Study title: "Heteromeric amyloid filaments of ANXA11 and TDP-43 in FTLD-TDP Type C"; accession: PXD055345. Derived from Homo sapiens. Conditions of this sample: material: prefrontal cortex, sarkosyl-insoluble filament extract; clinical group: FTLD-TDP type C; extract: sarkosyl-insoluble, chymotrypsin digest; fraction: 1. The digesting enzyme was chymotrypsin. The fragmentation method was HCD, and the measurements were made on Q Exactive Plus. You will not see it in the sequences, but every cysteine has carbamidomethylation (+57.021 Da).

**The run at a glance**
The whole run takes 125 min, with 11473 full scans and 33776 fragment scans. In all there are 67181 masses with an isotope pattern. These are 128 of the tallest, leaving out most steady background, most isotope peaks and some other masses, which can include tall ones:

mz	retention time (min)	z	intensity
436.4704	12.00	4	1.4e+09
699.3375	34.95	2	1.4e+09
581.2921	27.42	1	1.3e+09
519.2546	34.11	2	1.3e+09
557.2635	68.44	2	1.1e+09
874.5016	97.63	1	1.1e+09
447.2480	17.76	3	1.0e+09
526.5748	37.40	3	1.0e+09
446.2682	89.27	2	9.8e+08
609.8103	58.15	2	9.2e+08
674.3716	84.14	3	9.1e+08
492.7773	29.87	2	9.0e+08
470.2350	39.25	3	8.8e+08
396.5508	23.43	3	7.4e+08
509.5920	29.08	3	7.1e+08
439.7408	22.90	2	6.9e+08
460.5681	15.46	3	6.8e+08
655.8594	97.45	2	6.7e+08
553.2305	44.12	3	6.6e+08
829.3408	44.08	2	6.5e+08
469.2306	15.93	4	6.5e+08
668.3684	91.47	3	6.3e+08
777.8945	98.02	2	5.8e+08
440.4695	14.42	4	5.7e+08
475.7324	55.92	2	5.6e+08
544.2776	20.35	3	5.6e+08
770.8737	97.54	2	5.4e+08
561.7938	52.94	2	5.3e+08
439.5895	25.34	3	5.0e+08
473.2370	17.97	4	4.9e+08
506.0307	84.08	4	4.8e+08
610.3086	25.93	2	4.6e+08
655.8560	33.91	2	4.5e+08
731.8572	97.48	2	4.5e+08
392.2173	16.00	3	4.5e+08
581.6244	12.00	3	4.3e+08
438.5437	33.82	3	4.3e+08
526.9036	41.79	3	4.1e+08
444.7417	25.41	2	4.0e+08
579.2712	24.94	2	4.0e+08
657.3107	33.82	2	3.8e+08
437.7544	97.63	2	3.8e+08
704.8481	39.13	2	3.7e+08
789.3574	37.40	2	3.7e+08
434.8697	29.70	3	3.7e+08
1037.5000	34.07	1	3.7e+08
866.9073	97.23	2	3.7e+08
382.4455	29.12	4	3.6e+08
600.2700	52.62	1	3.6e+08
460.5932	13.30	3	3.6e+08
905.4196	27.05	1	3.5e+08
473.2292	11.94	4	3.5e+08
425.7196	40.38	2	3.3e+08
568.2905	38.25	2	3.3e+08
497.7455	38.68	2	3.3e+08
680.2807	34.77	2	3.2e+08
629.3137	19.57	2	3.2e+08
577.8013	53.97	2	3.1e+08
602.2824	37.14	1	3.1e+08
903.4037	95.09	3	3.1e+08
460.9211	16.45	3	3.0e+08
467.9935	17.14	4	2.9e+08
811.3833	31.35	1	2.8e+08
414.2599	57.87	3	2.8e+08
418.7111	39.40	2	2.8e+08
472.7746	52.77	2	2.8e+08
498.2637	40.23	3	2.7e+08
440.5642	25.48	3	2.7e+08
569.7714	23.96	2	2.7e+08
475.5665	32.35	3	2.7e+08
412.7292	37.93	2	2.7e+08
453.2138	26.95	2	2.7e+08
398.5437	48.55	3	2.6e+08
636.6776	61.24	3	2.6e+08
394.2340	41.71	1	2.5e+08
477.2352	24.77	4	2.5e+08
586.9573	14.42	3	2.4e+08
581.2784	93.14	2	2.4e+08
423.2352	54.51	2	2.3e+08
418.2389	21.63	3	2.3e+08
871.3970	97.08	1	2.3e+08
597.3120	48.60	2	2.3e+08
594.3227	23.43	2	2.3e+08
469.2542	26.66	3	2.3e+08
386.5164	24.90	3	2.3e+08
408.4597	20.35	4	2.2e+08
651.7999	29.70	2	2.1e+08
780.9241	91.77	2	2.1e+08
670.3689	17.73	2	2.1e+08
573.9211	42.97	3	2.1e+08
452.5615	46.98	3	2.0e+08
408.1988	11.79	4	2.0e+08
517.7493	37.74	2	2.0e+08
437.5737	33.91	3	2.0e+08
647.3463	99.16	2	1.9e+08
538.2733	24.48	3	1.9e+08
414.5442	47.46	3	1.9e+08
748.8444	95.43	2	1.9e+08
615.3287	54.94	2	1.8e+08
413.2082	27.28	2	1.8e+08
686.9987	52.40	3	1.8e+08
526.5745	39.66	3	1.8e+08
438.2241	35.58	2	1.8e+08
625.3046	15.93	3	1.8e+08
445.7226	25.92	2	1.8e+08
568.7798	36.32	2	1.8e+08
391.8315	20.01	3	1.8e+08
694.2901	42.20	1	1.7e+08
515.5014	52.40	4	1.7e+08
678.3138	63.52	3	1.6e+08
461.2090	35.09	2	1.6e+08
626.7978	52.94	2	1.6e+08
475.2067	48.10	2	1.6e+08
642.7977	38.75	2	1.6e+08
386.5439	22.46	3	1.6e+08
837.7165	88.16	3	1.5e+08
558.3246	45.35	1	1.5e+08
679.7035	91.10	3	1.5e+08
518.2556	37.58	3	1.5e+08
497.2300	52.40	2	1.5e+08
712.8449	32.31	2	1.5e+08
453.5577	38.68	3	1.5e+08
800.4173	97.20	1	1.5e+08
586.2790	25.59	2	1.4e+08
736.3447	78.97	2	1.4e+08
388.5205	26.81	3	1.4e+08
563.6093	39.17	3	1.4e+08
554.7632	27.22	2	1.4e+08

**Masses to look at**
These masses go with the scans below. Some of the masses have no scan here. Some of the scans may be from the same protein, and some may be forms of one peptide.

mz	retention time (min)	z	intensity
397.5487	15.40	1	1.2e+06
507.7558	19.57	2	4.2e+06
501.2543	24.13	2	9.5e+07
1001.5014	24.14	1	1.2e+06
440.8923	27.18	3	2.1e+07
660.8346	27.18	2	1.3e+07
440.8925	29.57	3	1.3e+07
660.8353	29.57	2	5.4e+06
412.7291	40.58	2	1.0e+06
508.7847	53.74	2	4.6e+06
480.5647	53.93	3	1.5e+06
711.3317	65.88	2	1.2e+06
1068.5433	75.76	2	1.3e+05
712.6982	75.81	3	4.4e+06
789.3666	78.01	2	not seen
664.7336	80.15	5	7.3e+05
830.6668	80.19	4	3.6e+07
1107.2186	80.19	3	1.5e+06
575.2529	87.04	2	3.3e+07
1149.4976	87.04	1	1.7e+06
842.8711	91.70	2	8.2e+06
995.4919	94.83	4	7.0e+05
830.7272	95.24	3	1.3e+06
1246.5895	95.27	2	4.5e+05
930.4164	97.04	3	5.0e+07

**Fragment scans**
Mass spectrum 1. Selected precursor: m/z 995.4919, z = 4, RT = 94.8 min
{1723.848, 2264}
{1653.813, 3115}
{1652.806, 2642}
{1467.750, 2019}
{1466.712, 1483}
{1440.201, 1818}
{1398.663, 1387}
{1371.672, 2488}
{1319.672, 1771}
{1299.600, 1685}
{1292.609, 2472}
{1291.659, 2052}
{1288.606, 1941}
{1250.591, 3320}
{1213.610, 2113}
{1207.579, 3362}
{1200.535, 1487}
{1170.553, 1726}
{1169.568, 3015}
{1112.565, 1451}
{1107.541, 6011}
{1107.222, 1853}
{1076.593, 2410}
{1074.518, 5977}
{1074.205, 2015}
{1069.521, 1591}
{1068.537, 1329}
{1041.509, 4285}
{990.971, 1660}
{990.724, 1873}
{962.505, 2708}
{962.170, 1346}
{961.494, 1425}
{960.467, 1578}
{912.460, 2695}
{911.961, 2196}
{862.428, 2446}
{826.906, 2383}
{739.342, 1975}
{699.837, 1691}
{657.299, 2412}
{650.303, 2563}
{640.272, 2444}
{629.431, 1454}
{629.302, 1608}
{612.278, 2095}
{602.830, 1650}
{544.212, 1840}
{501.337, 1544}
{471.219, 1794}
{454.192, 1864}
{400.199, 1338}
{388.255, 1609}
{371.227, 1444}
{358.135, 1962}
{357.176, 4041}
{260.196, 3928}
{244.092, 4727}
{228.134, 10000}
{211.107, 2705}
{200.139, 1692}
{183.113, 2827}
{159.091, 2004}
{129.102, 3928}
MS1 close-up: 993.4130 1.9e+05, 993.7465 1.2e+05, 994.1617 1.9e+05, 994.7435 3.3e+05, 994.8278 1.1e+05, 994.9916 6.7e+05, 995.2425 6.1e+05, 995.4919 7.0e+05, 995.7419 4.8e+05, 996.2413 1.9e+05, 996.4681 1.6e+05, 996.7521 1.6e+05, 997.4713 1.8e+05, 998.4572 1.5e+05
Peak annotations: 260.196 [y2 +KL], 388.255 [y3 +Q], 501.337 [y4 +I], 629.431 [y5 +K], 1076.593 [y10], 602.830 [y11++ +Q], 1319.672 [y12 +D], 1723.848 [y16], 862.428 [y16++], 911.961 [y17++ +V], 961.494 [y18++ +V], 1068.537 [y20++ +DV], 1074.205 [y31+++], 1107.222 [y32+++ +V], 228.134 [b2 +IN], 357.176 [b3 +E], 471.219 [b4 +N], 657.299 [b5 +W], 371.227 [y3-NH3], 1466.712 [y28-NH3++], 211.107 [b2-NH3], 454.192 [b4-NH3], 640.272 [b5-NH3], 739.342 [b6-NH3], 200.139 [a2], 629.302 [a5], 244.092 [int NE], 358.135 [int NEN], 400.199 [int NWV], 544.212 [int NENW], 159.091 [Imm-W], 912.460 [y17++ isotope]
Peptide candidates:
1. INENWVVTAAHCGVTTSDVVVAGEFDQGSSSEKIQKL at M+3 - strong

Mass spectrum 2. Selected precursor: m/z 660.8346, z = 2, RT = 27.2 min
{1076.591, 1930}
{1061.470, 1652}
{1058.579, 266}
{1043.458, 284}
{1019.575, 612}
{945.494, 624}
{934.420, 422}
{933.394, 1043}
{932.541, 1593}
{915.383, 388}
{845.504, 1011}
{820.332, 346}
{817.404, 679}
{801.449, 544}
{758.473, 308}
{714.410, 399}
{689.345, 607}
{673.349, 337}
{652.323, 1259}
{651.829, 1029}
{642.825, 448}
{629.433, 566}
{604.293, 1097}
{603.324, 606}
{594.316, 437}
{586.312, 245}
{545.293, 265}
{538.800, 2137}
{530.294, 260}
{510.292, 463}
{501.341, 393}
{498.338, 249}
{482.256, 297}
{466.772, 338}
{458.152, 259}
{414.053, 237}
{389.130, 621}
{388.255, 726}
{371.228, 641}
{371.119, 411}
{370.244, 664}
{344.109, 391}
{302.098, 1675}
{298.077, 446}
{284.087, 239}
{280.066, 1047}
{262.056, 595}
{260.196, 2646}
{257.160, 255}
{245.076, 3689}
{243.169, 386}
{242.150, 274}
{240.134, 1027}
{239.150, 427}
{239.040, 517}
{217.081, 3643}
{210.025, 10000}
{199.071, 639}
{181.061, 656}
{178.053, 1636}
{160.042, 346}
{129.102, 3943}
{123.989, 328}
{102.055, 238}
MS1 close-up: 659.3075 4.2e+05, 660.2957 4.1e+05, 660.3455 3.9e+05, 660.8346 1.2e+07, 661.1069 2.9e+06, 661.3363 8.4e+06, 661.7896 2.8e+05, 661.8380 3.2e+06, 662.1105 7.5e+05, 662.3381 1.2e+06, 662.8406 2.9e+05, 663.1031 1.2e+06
Peak annotations: 260.196 [y2 +KL], 388.255 [y3 +Q], 501.341 [y4 +I], 629.433 [y5 +K], 758.473 [y6 +E], 845.504 [y7 +S], 932.541 [y8 +S], 466.772 [y8++], 1019.575 [y9 +S], 510.292 [y9++], 1076.591 [y10 +G], 538.800 [y10++], 603.324 [y11++ +Q[Deamidated]], 245.076 [b2 +DQ[Deamidated]], 302.098 [b3 +G], 389.130 [b4 +S], 820.332 [b8], 1061.470 [b10 +IQ], 243.169 [y2-NH3], 370.244 [y3-H2O], 371.228 [y3-NH3], 1058.579 [y10-H2O], 594.316 [y11-H2O++], 284.087 [b3-H2O], 371.119 [b4-H2O], 458.152 [b5-H2O], 1043.458 [b10-H2O], 217.081 [a2], 651.829 [prec-H2O++], 652.323 [prec-NH3++], 242.150 [int IQ], 257.160 [int QK], 498.338 [int KIQK], 102.055 [Imm-E]
Peptide candidates:
1. DQ[Deamidated]GSSSEKIQKL - very strong

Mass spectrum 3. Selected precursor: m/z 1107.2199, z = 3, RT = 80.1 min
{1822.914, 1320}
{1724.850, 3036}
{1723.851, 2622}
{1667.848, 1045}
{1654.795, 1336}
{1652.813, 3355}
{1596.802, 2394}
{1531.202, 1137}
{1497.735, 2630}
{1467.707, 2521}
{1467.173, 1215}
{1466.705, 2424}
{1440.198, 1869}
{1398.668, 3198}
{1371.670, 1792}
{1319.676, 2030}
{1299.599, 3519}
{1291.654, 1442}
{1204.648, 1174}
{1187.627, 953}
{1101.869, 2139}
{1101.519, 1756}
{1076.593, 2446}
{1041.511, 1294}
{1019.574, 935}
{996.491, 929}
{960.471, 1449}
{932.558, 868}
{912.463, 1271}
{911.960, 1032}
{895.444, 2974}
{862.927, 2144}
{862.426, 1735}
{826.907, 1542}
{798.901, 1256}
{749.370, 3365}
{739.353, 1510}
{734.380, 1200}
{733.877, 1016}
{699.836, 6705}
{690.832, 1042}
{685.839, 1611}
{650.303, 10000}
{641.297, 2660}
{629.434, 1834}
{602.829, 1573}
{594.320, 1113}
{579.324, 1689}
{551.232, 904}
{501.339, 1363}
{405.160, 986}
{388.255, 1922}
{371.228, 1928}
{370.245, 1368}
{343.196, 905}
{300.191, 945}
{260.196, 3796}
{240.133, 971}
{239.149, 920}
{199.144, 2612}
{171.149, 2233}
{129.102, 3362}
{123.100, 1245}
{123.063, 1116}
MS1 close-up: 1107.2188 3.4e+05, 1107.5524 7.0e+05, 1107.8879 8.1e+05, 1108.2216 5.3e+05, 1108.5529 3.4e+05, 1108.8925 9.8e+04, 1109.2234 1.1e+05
Compared with scan 2, the neutral mass is about 1998.98 Da heavier. Recurring here: scan 2's y2, y3, y4, y5, y9 and y10.
Peak annotations: 260.196 [y2 +KL], 388.255 [y3 +Q], 501.339 [y4 +I], 629.434 [y5 +K], 1019.574 [y9], 1076.593 [y10 +G], 1204.648 [y11 +Q], 602.829 [y11++], 1319.676 [y12 +D], 733.877 [y13++ +F], 1652.813 [y15 +GE], 826.907 [y15++], 1723.851 [y16 +A], 862.426 [y16++], 1822.914 [y17 +V], 911.960 [y17++], 199.144 [b2 +VV], 300.191 [b3 +T], 371.228 [b4 +A], 579.324 [b6 +AH], 739.353 [b7 +C], 895.444 [b9 +GV], 996.491 [b10 +T], 1299.599 [b13 +TSD], 650.303 [b13++], 1398.668 [b14 +V], 699.836 [b14++], 1497.735 [b15 +V], 749.370 [b15++], 1596.802 [b16 +V], 798.901 [b16++], 1667.848 [b17 +A], 1724.850 [b18 +G], 862.927 [b18++], 1466.705 [b29++], 370.245 [y3-H2O], 1187.627 [y11-NH3], 594.320 [y11-NH3++], 641.297 [b13-H2O++], 690.832 [b14-H2O++], 171.149 [a2], 343.196 [int VTAA], 405.160 [int TTSD], 734.380 [y13++ isotope], 912.463 [y17++ isotope]
Peptide candidates:
1. VVTAAHCGVTTSDVVVAGEFDQGSSSEKIQKL - very strong

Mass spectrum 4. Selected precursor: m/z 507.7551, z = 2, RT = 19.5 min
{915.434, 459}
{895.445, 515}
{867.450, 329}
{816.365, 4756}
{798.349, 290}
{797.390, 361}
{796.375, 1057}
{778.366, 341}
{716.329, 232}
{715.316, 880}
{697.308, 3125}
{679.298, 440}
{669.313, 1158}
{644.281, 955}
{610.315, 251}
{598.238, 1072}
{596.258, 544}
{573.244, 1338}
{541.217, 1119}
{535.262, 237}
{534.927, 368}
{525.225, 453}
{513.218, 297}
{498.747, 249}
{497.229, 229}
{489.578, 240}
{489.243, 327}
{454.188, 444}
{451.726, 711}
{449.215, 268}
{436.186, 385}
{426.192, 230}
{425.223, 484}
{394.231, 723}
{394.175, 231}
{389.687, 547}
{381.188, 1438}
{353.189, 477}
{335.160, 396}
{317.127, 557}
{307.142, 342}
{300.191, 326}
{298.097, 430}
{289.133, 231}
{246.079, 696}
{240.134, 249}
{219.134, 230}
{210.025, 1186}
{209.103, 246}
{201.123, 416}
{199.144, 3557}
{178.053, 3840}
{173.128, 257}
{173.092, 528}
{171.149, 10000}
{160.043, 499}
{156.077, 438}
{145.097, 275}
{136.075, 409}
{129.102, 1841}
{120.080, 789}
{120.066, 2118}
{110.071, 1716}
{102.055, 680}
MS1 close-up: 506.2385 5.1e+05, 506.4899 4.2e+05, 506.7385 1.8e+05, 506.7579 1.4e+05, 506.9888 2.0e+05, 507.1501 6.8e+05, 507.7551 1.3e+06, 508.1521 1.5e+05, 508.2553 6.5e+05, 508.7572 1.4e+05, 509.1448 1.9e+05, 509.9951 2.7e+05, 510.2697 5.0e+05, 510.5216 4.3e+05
Relative to scan 3, this peptide measures about 2305.14 Da lighter. Recurring here: scan 3's b2, b3 and b9.
Peak annotations: 120.066 [y1 +T], 219.134 [y2 +V], 436.186 [y4 +CG], 573.244 [y5 +H], 644.281 [y6 +A], 715.316 [y7 +A], 816.365 [y8 +T], 915.434 [y9 +V], 199.144 [b2 +VV], 300.191 [b3 +T], 796.375 [b8], 895.445 [b9 +V], 102.055 [y1-H2O], 201.123 [y2-H2O], 697.308 [y7-H2O], 798.349 [y8-H2O], 449.215 [y9-H2O++], 778.366 [b8-H2O], 389.687 [b8-H2O++], 171.149 [a2], 867.450 [a9], 498.747 [prec-H2O++], 145.097 [int TA-CO], 173.092 [int TA], 209.103 [int AH], 298.097 [int HC], 317.127 [int CGV], 381.188 [int TAAH], 454.188 [int HCGV], 110.071 [Imm-H]
Peptide candidates:
1. VVTAAHCGVT - very strong

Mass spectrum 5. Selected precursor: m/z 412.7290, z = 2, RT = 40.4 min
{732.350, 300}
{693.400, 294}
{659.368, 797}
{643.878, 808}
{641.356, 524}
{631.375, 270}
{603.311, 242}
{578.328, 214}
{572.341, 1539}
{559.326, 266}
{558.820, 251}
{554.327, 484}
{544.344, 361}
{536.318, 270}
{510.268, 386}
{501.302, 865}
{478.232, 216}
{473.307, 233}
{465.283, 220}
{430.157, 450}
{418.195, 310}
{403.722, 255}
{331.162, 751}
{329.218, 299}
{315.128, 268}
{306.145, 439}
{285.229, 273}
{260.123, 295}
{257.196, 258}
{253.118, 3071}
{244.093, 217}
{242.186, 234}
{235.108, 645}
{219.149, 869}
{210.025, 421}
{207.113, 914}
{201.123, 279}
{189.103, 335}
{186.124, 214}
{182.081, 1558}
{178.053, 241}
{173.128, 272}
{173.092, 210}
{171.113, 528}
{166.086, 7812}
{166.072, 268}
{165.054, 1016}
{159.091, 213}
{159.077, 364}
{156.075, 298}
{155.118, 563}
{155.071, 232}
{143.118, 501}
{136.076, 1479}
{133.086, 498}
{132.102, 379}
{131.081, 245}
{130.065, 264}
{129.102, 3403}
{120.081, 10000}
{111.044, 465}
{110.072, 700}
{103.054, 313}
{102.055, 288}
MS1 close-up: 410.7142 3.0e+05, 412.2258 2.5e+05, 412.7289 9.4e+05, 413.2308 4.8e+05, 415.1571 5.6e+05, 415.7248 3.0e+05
Peak annotations: 166.086 [y1 +F], 253.118 [y2 +S], 242.186 [b2 +KL], 329.218 [b3 +S], 501.302 [b5 +TA], 572.341 [b6 +A], 659.368 [b7 +S], 235.108 [y2-H2O], 306.145 [y3-H2O], 478.232 [y5-H2O], 554.327 [b6-H2O], 641.356 [b7-H2O], 473.307 [a5], 544.344 [a6], 631.375 [a7], 403.722 [prec-H2O++], 131.081 [int AS-CO], 159.077 [int AS], 173.092 [int TA], 173.128 [int LS-CO], 201.123 [int LS], 260.123 [int STA], 331.162 [int STAA], 120.081 [Imm-F]
Peptide candidates:
1. KLSTAASF - very strong

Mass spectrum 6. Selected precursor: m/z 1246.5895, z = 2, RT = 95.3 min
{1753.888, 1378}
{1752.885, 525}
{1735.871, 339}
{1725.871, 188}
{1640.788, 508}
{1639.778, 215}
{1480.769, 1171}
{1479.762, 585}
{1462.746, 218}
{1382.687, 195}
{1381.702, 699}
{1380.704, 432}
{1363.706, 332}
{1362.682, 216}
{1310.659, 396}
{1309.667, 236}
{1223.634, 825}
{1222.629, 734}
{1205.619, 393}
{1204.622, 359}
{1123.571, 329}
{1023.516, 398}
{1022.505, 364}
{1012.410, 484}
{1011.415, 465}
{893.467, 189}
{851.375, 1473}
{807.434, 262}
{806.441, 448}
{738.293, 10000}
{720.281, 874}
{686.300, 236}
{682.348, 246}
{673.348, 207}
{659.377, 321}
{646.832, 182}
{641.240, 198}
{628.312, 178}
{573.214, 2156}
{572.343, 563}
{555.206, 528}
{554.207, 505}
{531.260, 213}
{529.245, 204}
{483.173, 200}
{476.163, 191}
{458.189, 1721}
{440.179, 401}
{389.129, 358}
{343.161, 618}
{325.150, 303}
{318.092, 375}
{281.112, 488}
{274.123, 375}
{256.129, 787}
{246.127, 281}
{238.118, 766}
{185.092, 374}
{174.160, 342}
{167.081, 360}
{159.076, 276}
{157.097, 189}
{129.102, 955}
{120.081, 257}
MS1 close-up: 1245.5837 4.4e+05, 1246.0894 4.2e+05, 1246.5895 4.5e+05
Peak annotations: 281.112 [y2 +DF], 483.173 [y4 +SD], 554.207 [y5 +A], 641.240 [y6 +S], 738.293 [y7 +P], 851.375 [y8 +L], 1011.415 [y9 +C], 572.343 [b6], 659.377 [b7 +S], 806.441 [b8 +F], 893.467 [b9 +S], 1022.505 [b10 +Q[Deamidated]], 1123.571 [b11 +T], 1222.629 [b12 +V], 1309.667 [b13 +S], 1380.704 [b14 +A], 1479.762 [b15 +V], 1639.778 [b16 +C], 1752.885 [b17 +L], 720.281 [y7-H2O], 1204.622 [b12-H2O], 1205.619 [b12-NH3], 646.832 [b13-NH3++], 1362.682 [b14-H2O], 682.348 [b14-NH3++], 1462.746 [b15-NH3], 1735.871 [b17-NH3], 157.097 [int PS-CO], 159.076 [int AS], 167.081 [int PS-H2O], 185.092 [int PS], 238.118 [int PSA-H2O], 246.127 [int CL-CO], 256.129 [int PSA], 274.123 [int CL], 318.092 [int SDD], 343.161 [int PSAS], 389.129 [int ASDD], 458.189 [int PSASD], 573.214 [int PSASDD], 120.081 [Imm-F], 555.206 [y5 isotope], 1012.410 [y9 isotope], 1023.516 [b10 isotope], 1223.634 [b12 isotope], 1310.659 [b13 isotope], 1381.702 [b14 isotope], 1480.769 [b15 isotope], 1640.788 [b16 isotope], 1753.888 [b17 isotope]
Peptide candidates:
1. KLSTAASFSQ[Deamidated]TVSAVCLPSASDDF at M+2 - strong

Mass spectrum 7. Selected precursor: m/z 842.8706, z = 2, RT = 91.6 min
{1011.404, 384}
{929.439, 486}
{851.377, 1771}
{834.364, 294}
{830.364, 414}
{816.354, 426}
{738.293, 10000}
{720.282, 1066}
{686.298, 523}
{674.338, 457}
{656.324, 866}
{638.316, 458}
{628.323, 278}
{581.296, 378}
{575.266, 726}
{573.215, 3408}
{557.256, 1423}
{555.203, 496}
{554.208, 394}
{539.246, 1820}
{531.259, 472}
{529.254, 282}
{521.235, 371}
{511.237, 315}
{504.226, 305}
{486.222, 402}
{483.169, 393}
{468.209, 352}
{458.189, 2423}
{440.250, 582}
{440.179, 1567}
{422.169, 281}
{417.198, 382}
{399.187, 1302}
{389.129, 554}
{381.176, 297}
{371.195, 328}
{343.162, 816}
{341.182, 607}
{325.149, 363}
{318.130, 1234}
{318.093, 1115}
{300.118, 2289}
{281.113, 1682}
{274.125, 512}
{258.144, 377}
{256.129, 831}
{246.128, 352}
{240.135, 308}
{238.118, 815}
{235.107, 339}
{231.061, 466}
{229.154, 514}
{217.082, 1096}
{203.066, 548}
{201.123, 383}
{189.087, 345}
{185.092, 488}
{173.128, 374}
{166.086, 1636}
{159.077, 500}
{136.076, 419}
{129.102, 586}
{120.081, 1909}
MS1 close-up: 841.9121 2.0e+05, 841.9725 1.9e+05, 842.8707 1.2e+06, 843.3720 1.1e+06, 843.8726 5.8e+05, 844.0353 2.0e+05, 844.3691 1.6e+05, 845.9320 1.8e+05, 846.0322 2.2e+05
Peak annotations: 166.086 [y1 +F], 281.113 [y2 +D], 483.169 [y4 +SD], 554.208 [y5 +A], 738.293 [y7 +PS], 851.377 [y8 +L], 1011.404 [y9 +C], 217.082 [b2 +SQ[Deamidated]], 318.130 [b3 +T], 417.198 [b4 +V], 504.226 [b5 +S], 575.266 [b6 +A], 674.338 [b7 +V], 834.364 [b8 +C], 720.282 [y7-H2O], 300.118 [b3-H2O], 399.187 [b4-H2O], 486.222 [b5-H2O], 557.256 [b6-H2O], 656.324 [b7-H2O], 816.354 [b8-H2O], 929.439 [b9-H2O], 189.087 [a2], 159.077 [int SA], 173.128 [int TV-CO], 185.092 [int PS], 201.123 [int TV], 203.066 [int SD], 231.061 [int DD], 238.118 [int PSA-H2O], 240.135 [int VSA-H2O], 256.129 [int PSA], 258.144 [int VSA], 318.093 [int SDD], 343.162 [int PSAS], 389.129 [int ASDD], 458.189 [int PSASD], 573.215 [int PSASDD], 120.081 [Imm-F]
Peptide candidates:
1. SQ[Deamidated]TVSAVCLPSASDDF - very strong

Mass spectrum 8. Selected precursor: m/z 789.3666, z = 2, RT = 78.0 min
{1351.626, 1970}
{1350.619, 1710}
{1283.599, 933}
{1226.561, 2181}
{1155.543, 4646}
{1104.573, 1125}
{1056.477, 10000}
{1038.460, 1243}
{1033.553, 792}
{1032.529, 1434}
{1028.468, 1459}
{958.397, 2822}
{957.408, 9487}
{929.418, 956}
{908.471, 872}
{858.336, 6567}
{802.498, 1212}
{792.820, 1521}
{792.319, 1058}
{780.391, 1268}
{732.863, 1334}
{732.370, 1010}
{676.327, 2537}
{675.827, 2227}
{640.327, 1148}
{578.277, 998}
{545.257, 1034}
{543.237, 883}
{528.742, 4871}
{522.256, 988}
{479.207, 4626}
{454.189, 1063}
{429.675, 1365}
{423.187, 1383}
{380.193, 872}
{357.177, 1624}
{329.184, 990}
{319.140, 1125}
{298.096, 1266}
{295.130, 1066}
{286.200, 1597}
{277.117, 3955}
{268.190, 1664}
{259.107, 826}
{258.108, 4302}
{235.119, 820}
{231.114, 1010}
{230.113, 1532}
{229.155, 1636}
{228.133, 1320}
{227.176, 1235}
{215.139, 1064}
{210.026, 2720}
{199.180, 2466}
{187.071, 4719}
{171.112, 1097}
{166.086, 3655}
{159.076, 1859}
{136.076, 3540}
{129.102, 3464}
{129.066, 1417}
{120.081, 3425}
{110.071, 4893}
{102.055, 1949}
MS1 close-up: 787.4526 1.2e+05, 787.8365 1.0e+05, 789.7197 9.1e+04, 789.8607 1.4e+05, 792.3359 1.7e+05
Peak annotations: 166.086 [y1 +F], 295.130 [y2 +E], 423.187 [y4 +AG], 522.256 [y5 +V], 298.096 [b2 +HC], 454.189 [b4 +GV], 858.336 [b8], 429.675 [b8++], 957.408 [b9 +V], 479.207 [b9++], 1056.477 [b10 +V], 528.742 [b10++], 1155.543 [b11 +V], 578.277 [b11++], 1283.599 [b13 +AG], 277.117 [y2-H2O], 1038.460 [b10-H2O], 929.418 [a9], 129.066 [int AG], 159.076 [int GE-CO], 171.112 [int VA], 187.071 [int GE], 228.133 [int VAG], 258.108 [int AGE], 357.177 [int VAGE], 102.055 [Imm-E], 110.071 [Imm-H], 120.081 [Imm-F]
Peptide candidates:
1. HCGVTTSDVVVAGEF - very strong

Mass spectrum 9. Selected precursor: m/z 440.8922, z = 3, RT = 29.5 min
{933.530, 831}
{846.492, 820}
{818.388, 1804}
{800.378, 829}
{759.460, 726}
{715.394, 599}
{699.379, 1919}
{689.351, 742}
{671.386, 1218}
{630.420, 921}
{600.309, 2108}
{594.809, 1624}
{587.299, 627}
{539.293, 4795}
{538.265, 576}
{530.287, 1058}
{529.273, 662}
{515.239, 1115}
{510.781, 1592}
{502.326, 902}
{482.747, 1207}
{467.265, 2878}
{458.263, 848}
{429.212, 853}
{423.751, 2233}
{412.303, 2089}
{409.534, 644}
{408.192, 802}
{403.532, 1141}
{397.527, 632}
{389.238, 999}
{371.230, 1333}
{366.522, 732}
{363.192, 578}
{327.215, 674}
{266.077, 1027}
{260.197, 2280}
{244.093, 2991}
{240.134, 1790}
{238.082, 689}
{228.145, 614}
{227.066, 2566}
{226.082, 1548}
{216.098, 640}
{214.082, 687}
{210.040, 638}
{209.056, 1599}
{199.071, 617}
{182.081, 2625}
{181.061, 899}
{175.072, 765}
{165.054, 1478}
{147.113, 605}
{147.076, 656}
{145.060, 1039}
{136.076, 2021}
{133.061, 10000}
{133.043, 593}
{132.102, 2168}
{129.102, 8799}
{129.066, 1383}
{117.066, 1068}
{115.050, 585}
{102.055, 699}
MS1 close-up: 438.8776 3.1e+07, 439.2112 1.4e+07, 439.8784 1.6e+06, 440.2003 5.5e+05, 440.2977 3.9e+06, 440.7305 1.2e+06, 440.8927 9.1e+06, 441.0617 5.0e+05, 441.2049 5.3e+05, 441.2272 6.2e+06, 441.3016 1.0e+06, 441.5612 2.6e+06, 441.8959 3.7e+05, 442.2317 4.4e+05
Peak annotations: 132.102 [y1 +L], 260.197 [y2 +K], 389.238 [y3 +Q[Deamidated]], 502.326 [y4 +I], 630.420 [y5 +K], 759.460 [y6 +E], 846.492 [y7 +S], 423.751 [y7++], 933.530 [y8 +S], 467.265 [y8++], 510.781 [y9++ +S], 539.293 [y10++ +G], 244.093 [b2 +DQ], 371.230 [y6-H2O++], 458.263 [y8-H2O++], 530.287 [y10-H2O++], 594.809 [y11-NH3++], 226.082 [b2-H2O], 227.066 [b2-NH3], 216.098 [a2], 102.055 [Imm-E]
Peptide candidates:
1. DQGSSSEKIQ[Deamidated]KL - very strong

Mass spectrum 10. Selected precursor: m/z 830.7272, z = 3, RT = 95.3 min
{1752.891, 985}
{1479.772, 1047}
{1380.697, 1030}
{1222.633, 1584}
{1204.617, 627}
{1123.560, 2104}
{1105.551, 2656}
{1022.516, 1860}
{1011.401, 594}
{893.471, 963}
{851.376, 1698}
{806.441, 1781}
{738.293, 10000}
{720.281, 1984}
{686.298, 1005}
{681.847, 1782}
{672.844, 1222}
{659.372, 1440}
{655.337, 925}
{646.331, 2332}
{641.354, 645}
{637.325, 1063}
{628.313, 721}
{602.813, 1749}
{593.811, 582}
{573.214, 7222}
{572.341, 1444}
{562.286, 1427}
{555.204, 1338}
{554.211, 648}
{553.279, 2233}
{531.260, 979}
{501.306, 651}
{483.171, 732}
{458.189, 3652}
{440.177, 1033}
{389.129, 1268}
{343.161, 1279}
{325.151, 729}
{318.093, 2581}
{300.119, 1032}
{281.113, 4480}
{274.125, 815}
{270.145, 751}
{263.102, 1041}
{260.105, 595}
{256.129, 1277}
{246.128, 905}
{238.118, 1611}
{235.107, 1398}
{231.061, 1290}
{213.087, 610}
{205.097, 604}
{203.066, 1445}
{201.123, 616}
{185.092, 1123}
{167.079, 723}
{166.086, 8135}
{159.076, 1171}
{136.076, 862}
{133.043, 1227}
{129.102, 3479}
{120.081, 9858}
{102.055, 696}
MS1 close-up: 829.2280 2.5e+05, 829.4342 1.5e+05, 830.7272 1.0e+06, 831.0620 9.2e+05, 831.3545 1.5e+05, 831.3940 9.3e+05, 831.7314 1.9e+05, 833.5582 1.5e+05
Compared with scan 7, the neutral mass is about 805.43 Da heavier. The peaks in common include that scan's y1, y2, y4, y5, y7, y8 and y9. Moved by the same mass: that scan's b2 to 1022.516 (b10 here), b3 to 1123.560 (b11 here), b4 to 1222.633 (b12 here), b6 to 1380.697 (b14 here), b7 to 1479.772 (b15 here).
Peak annotations: 166.086 [y1 +F], 281.113 [y2 +D], 483.171 [y4 +SD], 554.211 [y5 +A], 738.293 [y7 +PS], 851.376 [y8 +L], 1011.401 [y9 +C], 501.306 [b5], 572.341 [b6 +A], 659.372 [b7 +S], 806.441 [b8 +F], 893.471 [b9 +S], 1022.516 [b10 +Q[Deamidated]], 1123.560 [b11 +T], 562.286 [b11++], 1222.633 [b12 +V], 655.337 [b13++ +S], 1380.697 [b14 +A], 1479.772 [b15 +V], 1752.891 [b17 +CL], 1105.551 [b22++], 263.102 [y2-H2O], 720.281 [y7-H2O], 641.354 [b7-H2O], 553.279 [b11-H2O++], 1204.617 [b12-H2O], 602.813 [b12-H2O++], 646.331 [b13-H2O++], 681.847 [b14-H2O++], 159.076 [int AS], 185.092 [int PS], 201.123 [int LS], 203.066 [int SD], 231.061 [int DD], 235.107 [int SF], 238.118 [int PSA-H2O], 256.129 [int PSA], 260.105 [int VC], 318.093 [int SDD], 343.161 [int PSAS], 389.129 [int ASDD], 458.189 [int PSASD], 573.214 [int PSASDD], 120.081 [Imm-F], 133.043 [Imm-C(cam)]
Peptide candidates:
1. KLSTAASFSQ[Deamidated]TVSAVCLPSASDDF - very strong

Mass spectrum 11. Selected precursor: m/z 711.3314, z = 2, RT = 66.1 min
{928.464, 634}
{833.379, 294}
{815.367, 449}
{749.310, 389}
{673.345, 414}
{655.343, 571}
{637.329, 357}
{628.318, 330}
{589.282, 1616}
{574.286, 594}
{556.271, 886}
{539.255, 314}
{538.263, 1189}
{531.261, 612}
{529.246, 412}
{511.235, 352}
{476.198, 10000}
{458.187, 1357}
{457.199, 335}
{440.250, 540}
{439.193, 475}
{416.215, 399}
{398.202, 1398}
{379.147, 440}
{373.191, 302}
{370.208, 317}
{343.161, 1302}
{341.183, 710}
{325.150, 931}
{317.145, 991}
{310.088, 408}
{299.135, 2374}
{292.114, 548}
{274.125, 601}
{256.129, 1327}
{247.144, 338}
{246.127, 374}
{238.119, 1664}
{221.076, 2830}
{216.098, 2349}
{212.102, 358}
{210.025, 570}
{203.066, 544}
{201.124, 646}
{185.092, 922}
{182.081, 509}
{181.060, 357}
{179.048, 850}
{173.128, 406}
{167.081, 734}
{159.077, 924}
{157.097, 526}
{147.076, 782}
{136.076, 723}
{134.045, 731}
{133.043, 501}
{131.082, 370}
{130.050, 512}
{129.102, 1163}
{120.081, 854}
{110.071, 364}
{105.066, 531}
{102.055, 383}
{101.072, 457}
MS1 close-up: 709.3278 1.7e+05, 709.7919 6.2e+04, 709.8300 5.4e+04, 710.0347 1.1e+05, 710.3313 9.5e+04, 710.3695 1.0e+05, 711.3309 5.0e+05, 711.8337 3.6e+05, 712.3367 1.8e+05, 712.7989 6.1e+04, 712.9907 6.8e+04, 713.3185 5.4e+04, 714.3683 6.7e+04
Peak annotations: 134.045 [y1 +D], 221.076 [y2 +S], 292.114 [y3 +A], 379.147 [y4 +S], 476.198 [y5 +P], 589.282 [y6 +L], 749.310 [y7 +C], 216.098 [b2 +SQ], 317.145 [b3 +T], 416.215 [b4 +V], 574.286 [b6 +SA], 673.345 [b7 +V], 833.379 [b8 +C], 203.066 [y2-H2O], 458.187 [y5-H2O], 299.135 [b3-H2O], 398.202 [b4-H2O], 556.271 [b6-H2O], 655.343 [b7-H2O], 815.367 [b8-H2O], 131.082 [int SA-CO], 157.097 [int PS-CO], 159.077 [int SA], 167.081 [int PS-H2O], 173.128 [int TV-CO], 185.092 [int PS], 201.124 [int TV], 238.119 [int PSA-H2O], 256.129 [int PSA], 343.161 [int PSAS], 373.191 [int VCL], 101.072 [Imm-Q], 133.043 [Imm-C(cam)]
Peptide candidates:
1. SQTVSAVCLPSASD - very strong

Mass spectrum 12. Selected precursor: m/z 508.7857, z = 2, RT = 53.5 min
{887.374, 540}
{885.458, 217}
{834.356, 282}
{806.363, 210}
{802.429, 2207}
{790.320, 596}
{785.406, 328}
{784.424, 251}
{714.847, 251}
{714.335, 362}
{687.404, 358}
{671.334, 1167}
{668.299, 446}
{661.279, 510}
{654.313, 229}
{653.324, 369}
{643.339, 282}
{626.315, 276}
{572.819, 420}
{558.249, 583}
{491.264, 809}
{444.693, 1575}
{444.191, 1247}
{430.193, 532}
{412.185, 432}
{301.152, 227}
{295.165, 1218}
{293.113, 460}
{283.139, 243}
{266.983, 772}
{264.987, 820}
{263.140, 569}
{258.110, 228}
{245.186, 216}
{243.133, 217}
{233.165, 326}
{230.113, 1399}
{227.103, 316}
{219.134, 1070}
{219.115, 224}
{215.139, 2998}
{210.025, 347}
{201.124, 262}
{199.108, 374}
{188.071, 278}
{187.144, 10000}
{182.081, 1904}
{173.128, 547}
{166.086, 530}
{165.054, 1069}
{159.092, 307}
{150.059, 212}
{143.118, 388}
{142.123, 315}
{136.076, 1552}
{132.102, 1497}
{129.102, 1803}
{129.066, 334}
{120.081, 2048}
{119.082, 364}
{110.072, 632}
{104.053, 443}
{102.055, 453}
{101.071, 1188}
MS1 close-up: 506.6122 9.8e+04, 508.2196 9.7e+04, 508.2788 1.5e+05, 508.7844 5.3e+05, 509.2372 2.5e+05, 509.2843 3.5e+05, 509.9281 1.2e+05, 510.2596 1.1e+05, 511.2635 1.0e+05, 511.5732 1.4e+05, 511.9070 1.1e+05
Peak annotations: 132.102 [y1 +L], 245.186 [y2 +L], 802.429 [y7], 215.139 [b2 +TI], 558.249 [b5 +NND], 671.334 [b6 +I], 885.458 [b8 +TL], 784.424 [y7-H2O], 785.406 [y7-NH3], 653.324 [b6-H2O], 654.313 [b6-NH3], 187.144 [a2], 643.339 [a6]
Peptide candidates:
1. TINNDITLL - very strong

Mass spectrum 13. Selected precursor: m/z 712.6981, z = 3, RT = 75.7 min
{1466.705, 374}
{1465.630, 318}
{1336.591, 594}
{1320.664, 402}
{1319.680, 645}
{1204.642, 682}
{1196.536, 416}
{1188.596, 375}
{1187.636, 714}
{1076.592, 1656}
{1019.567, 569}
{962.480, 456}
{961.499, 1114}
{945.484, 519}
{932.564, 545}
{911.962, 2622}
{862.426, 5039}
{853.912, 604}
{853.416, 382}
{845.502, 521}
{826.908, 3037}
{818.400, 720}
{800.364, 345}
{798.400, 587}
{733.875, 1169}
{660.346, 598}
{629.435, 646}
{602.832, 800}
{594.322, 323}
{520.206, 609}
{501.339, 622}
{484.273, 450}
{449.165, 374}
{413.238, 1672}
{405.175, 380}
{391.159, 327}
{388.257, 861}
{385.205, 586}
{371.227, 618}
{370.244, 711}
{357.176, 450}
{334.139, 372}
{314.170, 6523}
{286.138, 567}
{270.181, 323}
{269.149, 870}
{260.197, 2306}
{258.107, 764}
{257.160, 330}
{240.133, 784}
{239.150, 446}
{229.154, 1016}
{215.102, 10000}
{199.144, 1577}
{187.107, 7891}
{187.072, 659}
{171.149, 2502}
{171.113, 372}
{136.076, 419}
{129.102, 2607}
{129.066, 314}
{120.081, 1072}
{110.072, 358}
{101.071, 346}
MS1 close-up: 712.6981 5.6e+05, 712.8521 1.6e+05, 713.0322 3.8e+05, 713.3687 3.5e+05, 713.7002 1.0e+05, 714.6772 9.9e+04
Against scan 3, the neutral mass is about 1183.57 Da lighter. The peaks in common include that scan's y10, y11, y11++, y12, y13++, y15++, y16++ and y17++. Moved by the same mass: that scan's b14 to 215.102 (b2 here), b15 to 314.170 (b3 here), b16 to 413.238 (b4 here), b17 to 484.273 (b5 here).
Peak annotations: 260.197 [y2 +KL], 388.257 [y3 +Q], 501.339 [y4 +I], 629.435 [y5 +K], 845.502 [y7 +SE], 1019.567 [y9 +SS], 1076.592 [y10 +G], 1204.642 [y11 +Q], 602.832 [y11++], 1319.680 [y12 +D], 660.346 [y12++], 733.875 [y13++ +F], 798.400 [y14++ +E], 826.908 [y15++ +G], 862.426 [y16++ +A], 911.962 [y17++ +V], 961.499 [y18++ +V], 215.102 [b2 +DV], 314.170 [b3 +V], 413.238 [b4 +V], 484.273 [b5 +A], 370.244 [y3-H2O], 371.227 [y3-NH3], 1187.636 [y11-NH3], 594.322 [y11-NH3++], 818.400 [y15-NH3++], 853.416 [y16-H2O++], 853.912 [y16-NH3++], 187.107 [a2], 129.066 [int AG], 171.113 [int VA], 171.149 [int VV-CO], 187.072 [int GE], 199.144 [int VV], 257.160 [int QK], 258.107 [int AGE], 270.181 [int VVA], 334.139 [int GEF], 357.176 [int VAGE], 391.159 [int FDQ], 405.175 [int AGEF], 449.165 [int GEFD], 520.206 [int EFDQ], 101.071 [Imm-Q], 120.081 [Imm-F]
Peptide candidates:
1. DVVVAGEFDQGSSSEKIQKL - very strong

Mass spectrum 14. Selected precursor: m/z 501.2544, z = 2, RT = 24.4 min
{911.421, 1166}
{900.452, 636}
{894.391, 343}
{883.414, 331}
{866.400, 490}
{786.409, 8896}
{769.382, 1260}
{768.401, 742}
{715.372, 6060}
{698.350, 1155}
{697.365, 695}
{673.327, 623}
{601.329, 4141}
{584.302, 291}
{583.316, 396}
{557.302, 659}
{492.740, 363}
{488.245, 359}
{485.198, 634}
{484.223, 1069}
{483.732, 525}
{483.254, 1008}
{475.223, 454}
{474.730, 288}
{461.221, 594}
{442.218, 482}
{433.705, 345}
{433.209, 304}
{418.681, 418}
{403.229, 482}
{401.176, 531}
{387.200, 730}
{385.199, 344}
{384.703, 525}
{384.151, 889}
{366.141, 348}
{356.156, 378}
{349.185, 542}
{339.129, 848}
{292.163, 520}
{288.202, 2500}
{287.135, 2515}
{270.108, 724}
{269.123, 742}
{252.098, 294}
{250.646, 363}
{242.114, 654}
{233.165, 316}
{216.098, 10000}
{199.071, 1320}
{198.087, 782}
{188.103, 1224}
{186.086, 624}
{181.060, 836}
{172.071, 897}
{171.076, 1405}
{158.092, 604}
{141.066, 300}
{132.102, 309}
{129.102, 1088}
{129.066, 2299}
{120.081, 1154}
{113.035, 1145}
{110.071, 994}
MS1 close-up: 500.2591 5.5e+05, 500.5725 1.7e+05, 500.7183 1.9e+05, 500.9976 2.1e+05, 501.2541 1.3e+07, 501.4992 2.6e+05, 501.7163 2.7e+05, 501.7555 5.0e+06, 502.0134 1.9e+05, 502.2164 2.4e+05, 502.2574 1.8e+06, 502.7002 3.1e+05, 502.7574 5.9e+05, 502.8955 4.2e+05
Peak annotations: 132.102 [y1 +L], 288.202 [y2 +R], 403.229 [y3 +D], 250.646 [y4++ +P], 601.329 [y5 +T], 715.372 [y6 +N], 786.409 [y7 +A], 900.452 [y8 +N], 216.098 [b2 +TN], 287.135 [b3 +A], 401.176 [b4 +N], 483.254 [y4-NH3], 583.316 [y5-H2O], 584.302 [y5-NH3], 292.163 [y5-H2O++], 697.365 [y6-H2O], 698.350 [y6-NH3], 349.185 [y6-H2O++], 768.401 [y7-H2O], 769.382 [y7-NH3], 384.703 [y7-H2O++], 385.199 [y7-NH3++], 442.218 [y8-NH3++], 198.087 [b2-H2O], 199.071 [b2-NH3], 269.123 [b3-H2O], 270.108 [b3-NH3], 384.151 [b4-NH3], 485.198 [b5-NH3], 188.103 [a2], 492.740 [prec-NH3++], 158.092 [int NA-CO], 186.086 [int NA]
Peptide candidates:
1. TNANTPDRL - very strong

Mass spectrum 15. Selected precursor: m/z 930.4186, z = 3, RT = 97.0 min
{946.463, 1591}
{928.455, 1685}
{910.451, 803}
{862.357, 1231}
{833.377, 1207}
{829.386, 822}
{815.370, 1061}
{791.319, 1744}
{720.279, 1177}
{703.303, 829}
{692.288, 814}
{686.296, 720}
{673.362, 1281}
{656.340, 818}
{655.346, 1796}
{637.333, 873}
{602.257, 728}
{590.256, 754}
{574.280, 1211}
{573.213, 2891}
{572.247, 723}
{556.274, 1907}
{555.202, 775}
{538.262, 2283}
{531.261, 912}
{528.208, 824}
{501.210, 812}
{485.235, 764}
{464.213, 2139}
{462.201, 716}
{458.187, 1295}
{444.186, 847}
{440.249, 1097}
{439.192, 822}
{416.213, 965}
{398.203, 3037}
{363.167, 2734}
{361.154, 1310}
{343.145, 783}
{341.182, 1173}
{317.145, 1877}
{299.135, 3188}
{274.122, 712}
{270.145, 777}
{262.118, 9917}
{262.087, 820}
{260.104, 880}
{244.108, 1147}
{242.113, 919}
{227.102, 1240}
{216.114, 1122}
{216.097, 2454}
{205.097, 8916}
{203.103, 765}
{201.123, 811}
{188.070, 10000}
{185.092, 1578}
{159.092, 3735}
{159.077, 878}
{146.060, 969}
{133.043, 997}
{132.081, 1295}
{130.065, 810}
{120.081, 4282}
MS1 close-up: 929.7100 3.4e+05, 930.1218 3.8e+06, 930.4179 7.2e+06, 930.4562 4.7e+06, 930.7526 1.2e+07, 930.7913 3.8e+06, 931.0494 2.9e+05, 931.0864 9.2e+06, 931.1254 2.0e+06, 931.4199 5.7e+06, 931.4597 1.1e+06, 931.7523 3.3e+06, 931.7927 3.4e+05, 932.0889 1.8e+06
Relative to scan 11, this peptide measures about 1367.59 Da heavier. Recurring here: scan 11's b2, b3, b4, b6 and b8.
Peak annotations: 205.097 [y1 +W], 262.118 [y2 +G], 363.167 [y3 +T], 464.213 [y4 +T], 216.097 [b2 +SQ], 317.145 [b3 +T], 416.213 [b4 +V], 574.280 [b6 +SA], 833.377 [b8 +VC], 946.463 [b9 +L], 244.108 [y2-H2O], 299.135 [b3-H2O], 398.203 [b4-H2O], 485.235 [b5-H2O], 556.274 [b6-H2O], 655.346 [b7-H2O], 815.370 [b8-H2O], 928.455 [b9-H2O], 159.077 [int SA], 185.092 [int PS], 201.123 [int TV], 203.103 [int TT], 260.104 [int VC], 262.087 [int TC], 274.122 [int CL], 343.145 [int TCV-H2O], 361.154 [int TCV], 458.187 [int PSASD], 462.201 [int TTCV], 573.213 [int PSASDD], 120.081 [Imm-F], 133.043 [Imm-C(cam)], 159.092 [Imm-W]
Peptide candidates:
1. SQTVSAVCLPSASDDFAAGTTCVTTGW - strong

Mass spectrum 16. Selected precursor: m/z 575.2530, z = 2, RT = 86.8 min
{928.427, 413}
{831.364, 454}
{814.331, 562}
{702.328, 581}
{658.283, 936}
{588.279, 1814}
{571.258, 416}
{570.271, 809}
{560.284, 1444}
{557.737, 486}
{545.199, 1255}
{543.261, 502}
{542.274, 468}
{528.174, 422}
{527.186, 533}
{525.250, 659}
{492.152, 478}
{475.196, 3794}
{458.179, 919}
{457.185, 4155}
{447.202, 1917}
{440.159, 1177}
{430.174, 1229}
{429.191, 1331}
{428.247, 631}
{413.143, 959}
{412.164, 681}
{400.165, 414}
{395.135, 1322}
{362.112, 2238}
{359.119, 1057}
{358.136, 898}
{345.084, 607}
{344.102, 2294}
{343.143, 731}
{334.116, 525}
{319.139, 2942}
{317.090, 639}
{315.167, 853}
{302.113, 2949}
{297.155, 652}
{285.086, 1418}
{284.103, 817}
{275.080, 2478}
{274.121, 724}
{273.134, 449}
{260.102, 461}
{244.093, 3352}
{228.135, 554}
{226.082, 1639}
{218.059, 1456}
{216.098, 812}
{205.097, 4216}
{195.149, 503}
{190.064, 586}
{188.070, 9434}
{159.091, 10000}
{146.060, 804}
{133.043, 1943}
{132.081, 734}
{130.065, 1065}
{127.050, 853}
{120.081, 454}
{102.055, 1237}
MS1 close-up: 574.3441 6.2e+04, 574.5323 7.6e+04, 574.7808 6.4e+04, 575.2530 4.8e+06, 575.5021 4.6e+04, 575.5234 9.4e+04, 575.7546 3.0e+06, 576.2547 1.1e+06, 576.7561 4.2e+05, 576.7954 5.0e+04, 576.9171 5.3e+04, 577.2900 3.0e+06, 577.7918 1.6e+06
Peak annotations: 205.097 [y1 +W], 319.139 [y2 +N], 218.059 [b2 +CG], 275.080 [b3 +G], 362.112 [b4 +S], 475.196 [b5 +L], 588.279 [b6 +I], 702.328 [b7 +N], 831.364 [b8 +E], 302.113 [y2-NH3], 430.174 [y3-H2O], 545.199 [y4-NH3], 658.283 [y5-NH3], 344.102 [b4-H2O], 457.185 [b5-H2O], 570.271 [b6-H2O], 814.331 [b8-NH3], 133.043 [a1], 190.064 [a2], 334.116 [a4], 447.202 [a5], 560.284 [a6], 216.098 [int NE-CO], 226.082 [int NE-H2O], 228.135 [int IN], 244.093 [int NE], 315.167 [int GGSL], 358.136 [int NEN], 428.247 [int SLIN], 102.055 [Imm-E], 159.091 [Imm-W]
Peptide candidates:
1. CGGSLINENW - very strong

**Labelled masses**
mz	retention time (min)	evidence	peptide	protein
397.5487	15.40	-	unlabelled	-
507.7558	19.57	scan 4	VVTAAHCGVT	Chymotrypsinogen A (P00766) of Bos taurus, a contaminant
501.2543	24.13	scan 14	TNANTPDRL	Chymotrypsinogen A (P00766) of Bos taurus, a contaminant
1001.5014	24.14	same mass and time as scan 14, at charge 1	TNANTPDRL	Chymotrypsinogen A (P00766) of Bos taurus, a contaminant
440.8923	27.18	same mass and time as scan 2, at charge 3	DQ[Deamidated]GSSSEKIQKL	Chymotrypsinogen A (P00766) of Bos taurus, a contaminant
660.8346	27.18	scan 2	DQ[Deamidated]GSSSEKIQKL	Chymotrypsinogen A (P00766) of Bos taurus, a contaminant
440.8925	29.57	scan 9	DQGSSSEKIQ[Deamidated]KL	Chymotrypsinogen A (P00766) of Bos taurus, a contaminant
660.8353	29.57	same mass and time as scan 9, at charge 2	DQGSSSEKIQ[Deamidated]KL	Chymotrypsinogen A (P00766) of Bos taurus, a contaminant
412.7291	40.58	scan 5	KLSTAASF	Chymotrypsinogen A (P00766) of Bos taurus, a contaminant
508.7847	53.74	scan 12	TINNDITLL	Chymotrypsinogen A (P00766) of Bos taurus, a contaminant
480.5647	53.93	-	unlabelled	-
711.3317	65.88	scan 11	SQTVSAVCLPSASD	Chymotrypsinogen A (P00766) of Bos taurus, a contaminant
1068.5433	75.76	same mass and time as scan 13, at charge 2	DVVVAGEFDQGSSSEKIQKL	Chymotrypsinogen A (P00766) of Bos taurus, a contaminant
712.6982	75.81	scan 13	DVVVAGEFDQGSSSEKIQKL	Chymotrypsinogen A (P00766) of Bos taurus, a contaminant
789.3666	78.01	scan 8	HCGVTTSDVVVAGEF	Chymotrypsinogen A (P00766) of Bos taurus, a contaminant
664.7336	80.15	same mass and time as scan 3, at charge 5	VVTAAHCGVTTSDVVVAGEFDQGSSSEKIQKL	Chymotrypsinogen A (P00766) of Bos taurus, a contaminant
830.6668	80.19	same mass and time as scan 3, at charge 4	VVTAAHCGVTTSDVVVAGEFDQGSSSEKIQKL	Chymotrypsinogen A (P00766) of Bos taurus, a contaminant
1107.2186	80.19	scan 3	VVTAAHCGVTTSDVVVAGEFDQGSSSEKIQKL	Chymotrypsinogen A (P00766) of Bos taurus, a contaminant
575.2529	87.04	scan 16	CGGSLINENW	Chymotrypsinogen A (P00766) of Bos taurus, a contaminant
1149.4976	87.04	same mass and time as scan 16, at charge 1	CGGSLINENW	Chymotrypsinogen A (P00766) of Bos taurus, a contaminant
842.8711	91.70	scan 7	SQ[Deamidated]TVSAVCLPSASDDF	Chymotrypsinogen A (P00766) of Bos taurus, a contaminant
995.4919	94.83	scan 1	INENWVVTAAHCGVTTSDVVVAGEFDQGSSSEKIQKL at M+3	Chymotrypsinogen A (P00766) of Bos taurus, a contaminant
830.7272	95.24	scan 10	KLSTAASFSQ[Deamidated]TVSAVCLPSASDDF	Chymotrypsinogen A (P00766) of Bos taurus, a contaminant
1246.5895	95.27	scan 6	KLSTAASFSQ[Deamidated]TVSAVCLPSASDDF at M+2	Chymotrypsinogen A (P00766) of Bos taurus, a contaminant
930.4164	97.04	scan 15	SQTVSAVCLPSASDDFAAGTTCVTTGW	Chymotrypsinogen A (P00766) of Bos taurus, a contaminant

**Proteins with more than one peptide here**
- Scans 1, 2, 3, 4, 5, 6, 7, 8, 9, 10, 11, 12, 13, 14, 15 and 16: 14 peptides of Chymotrypsinogen A (P00766, Bos taurus), a common contaminant. These scans cover residues 42-83, 98-141 and 147-155 of its 245 residues.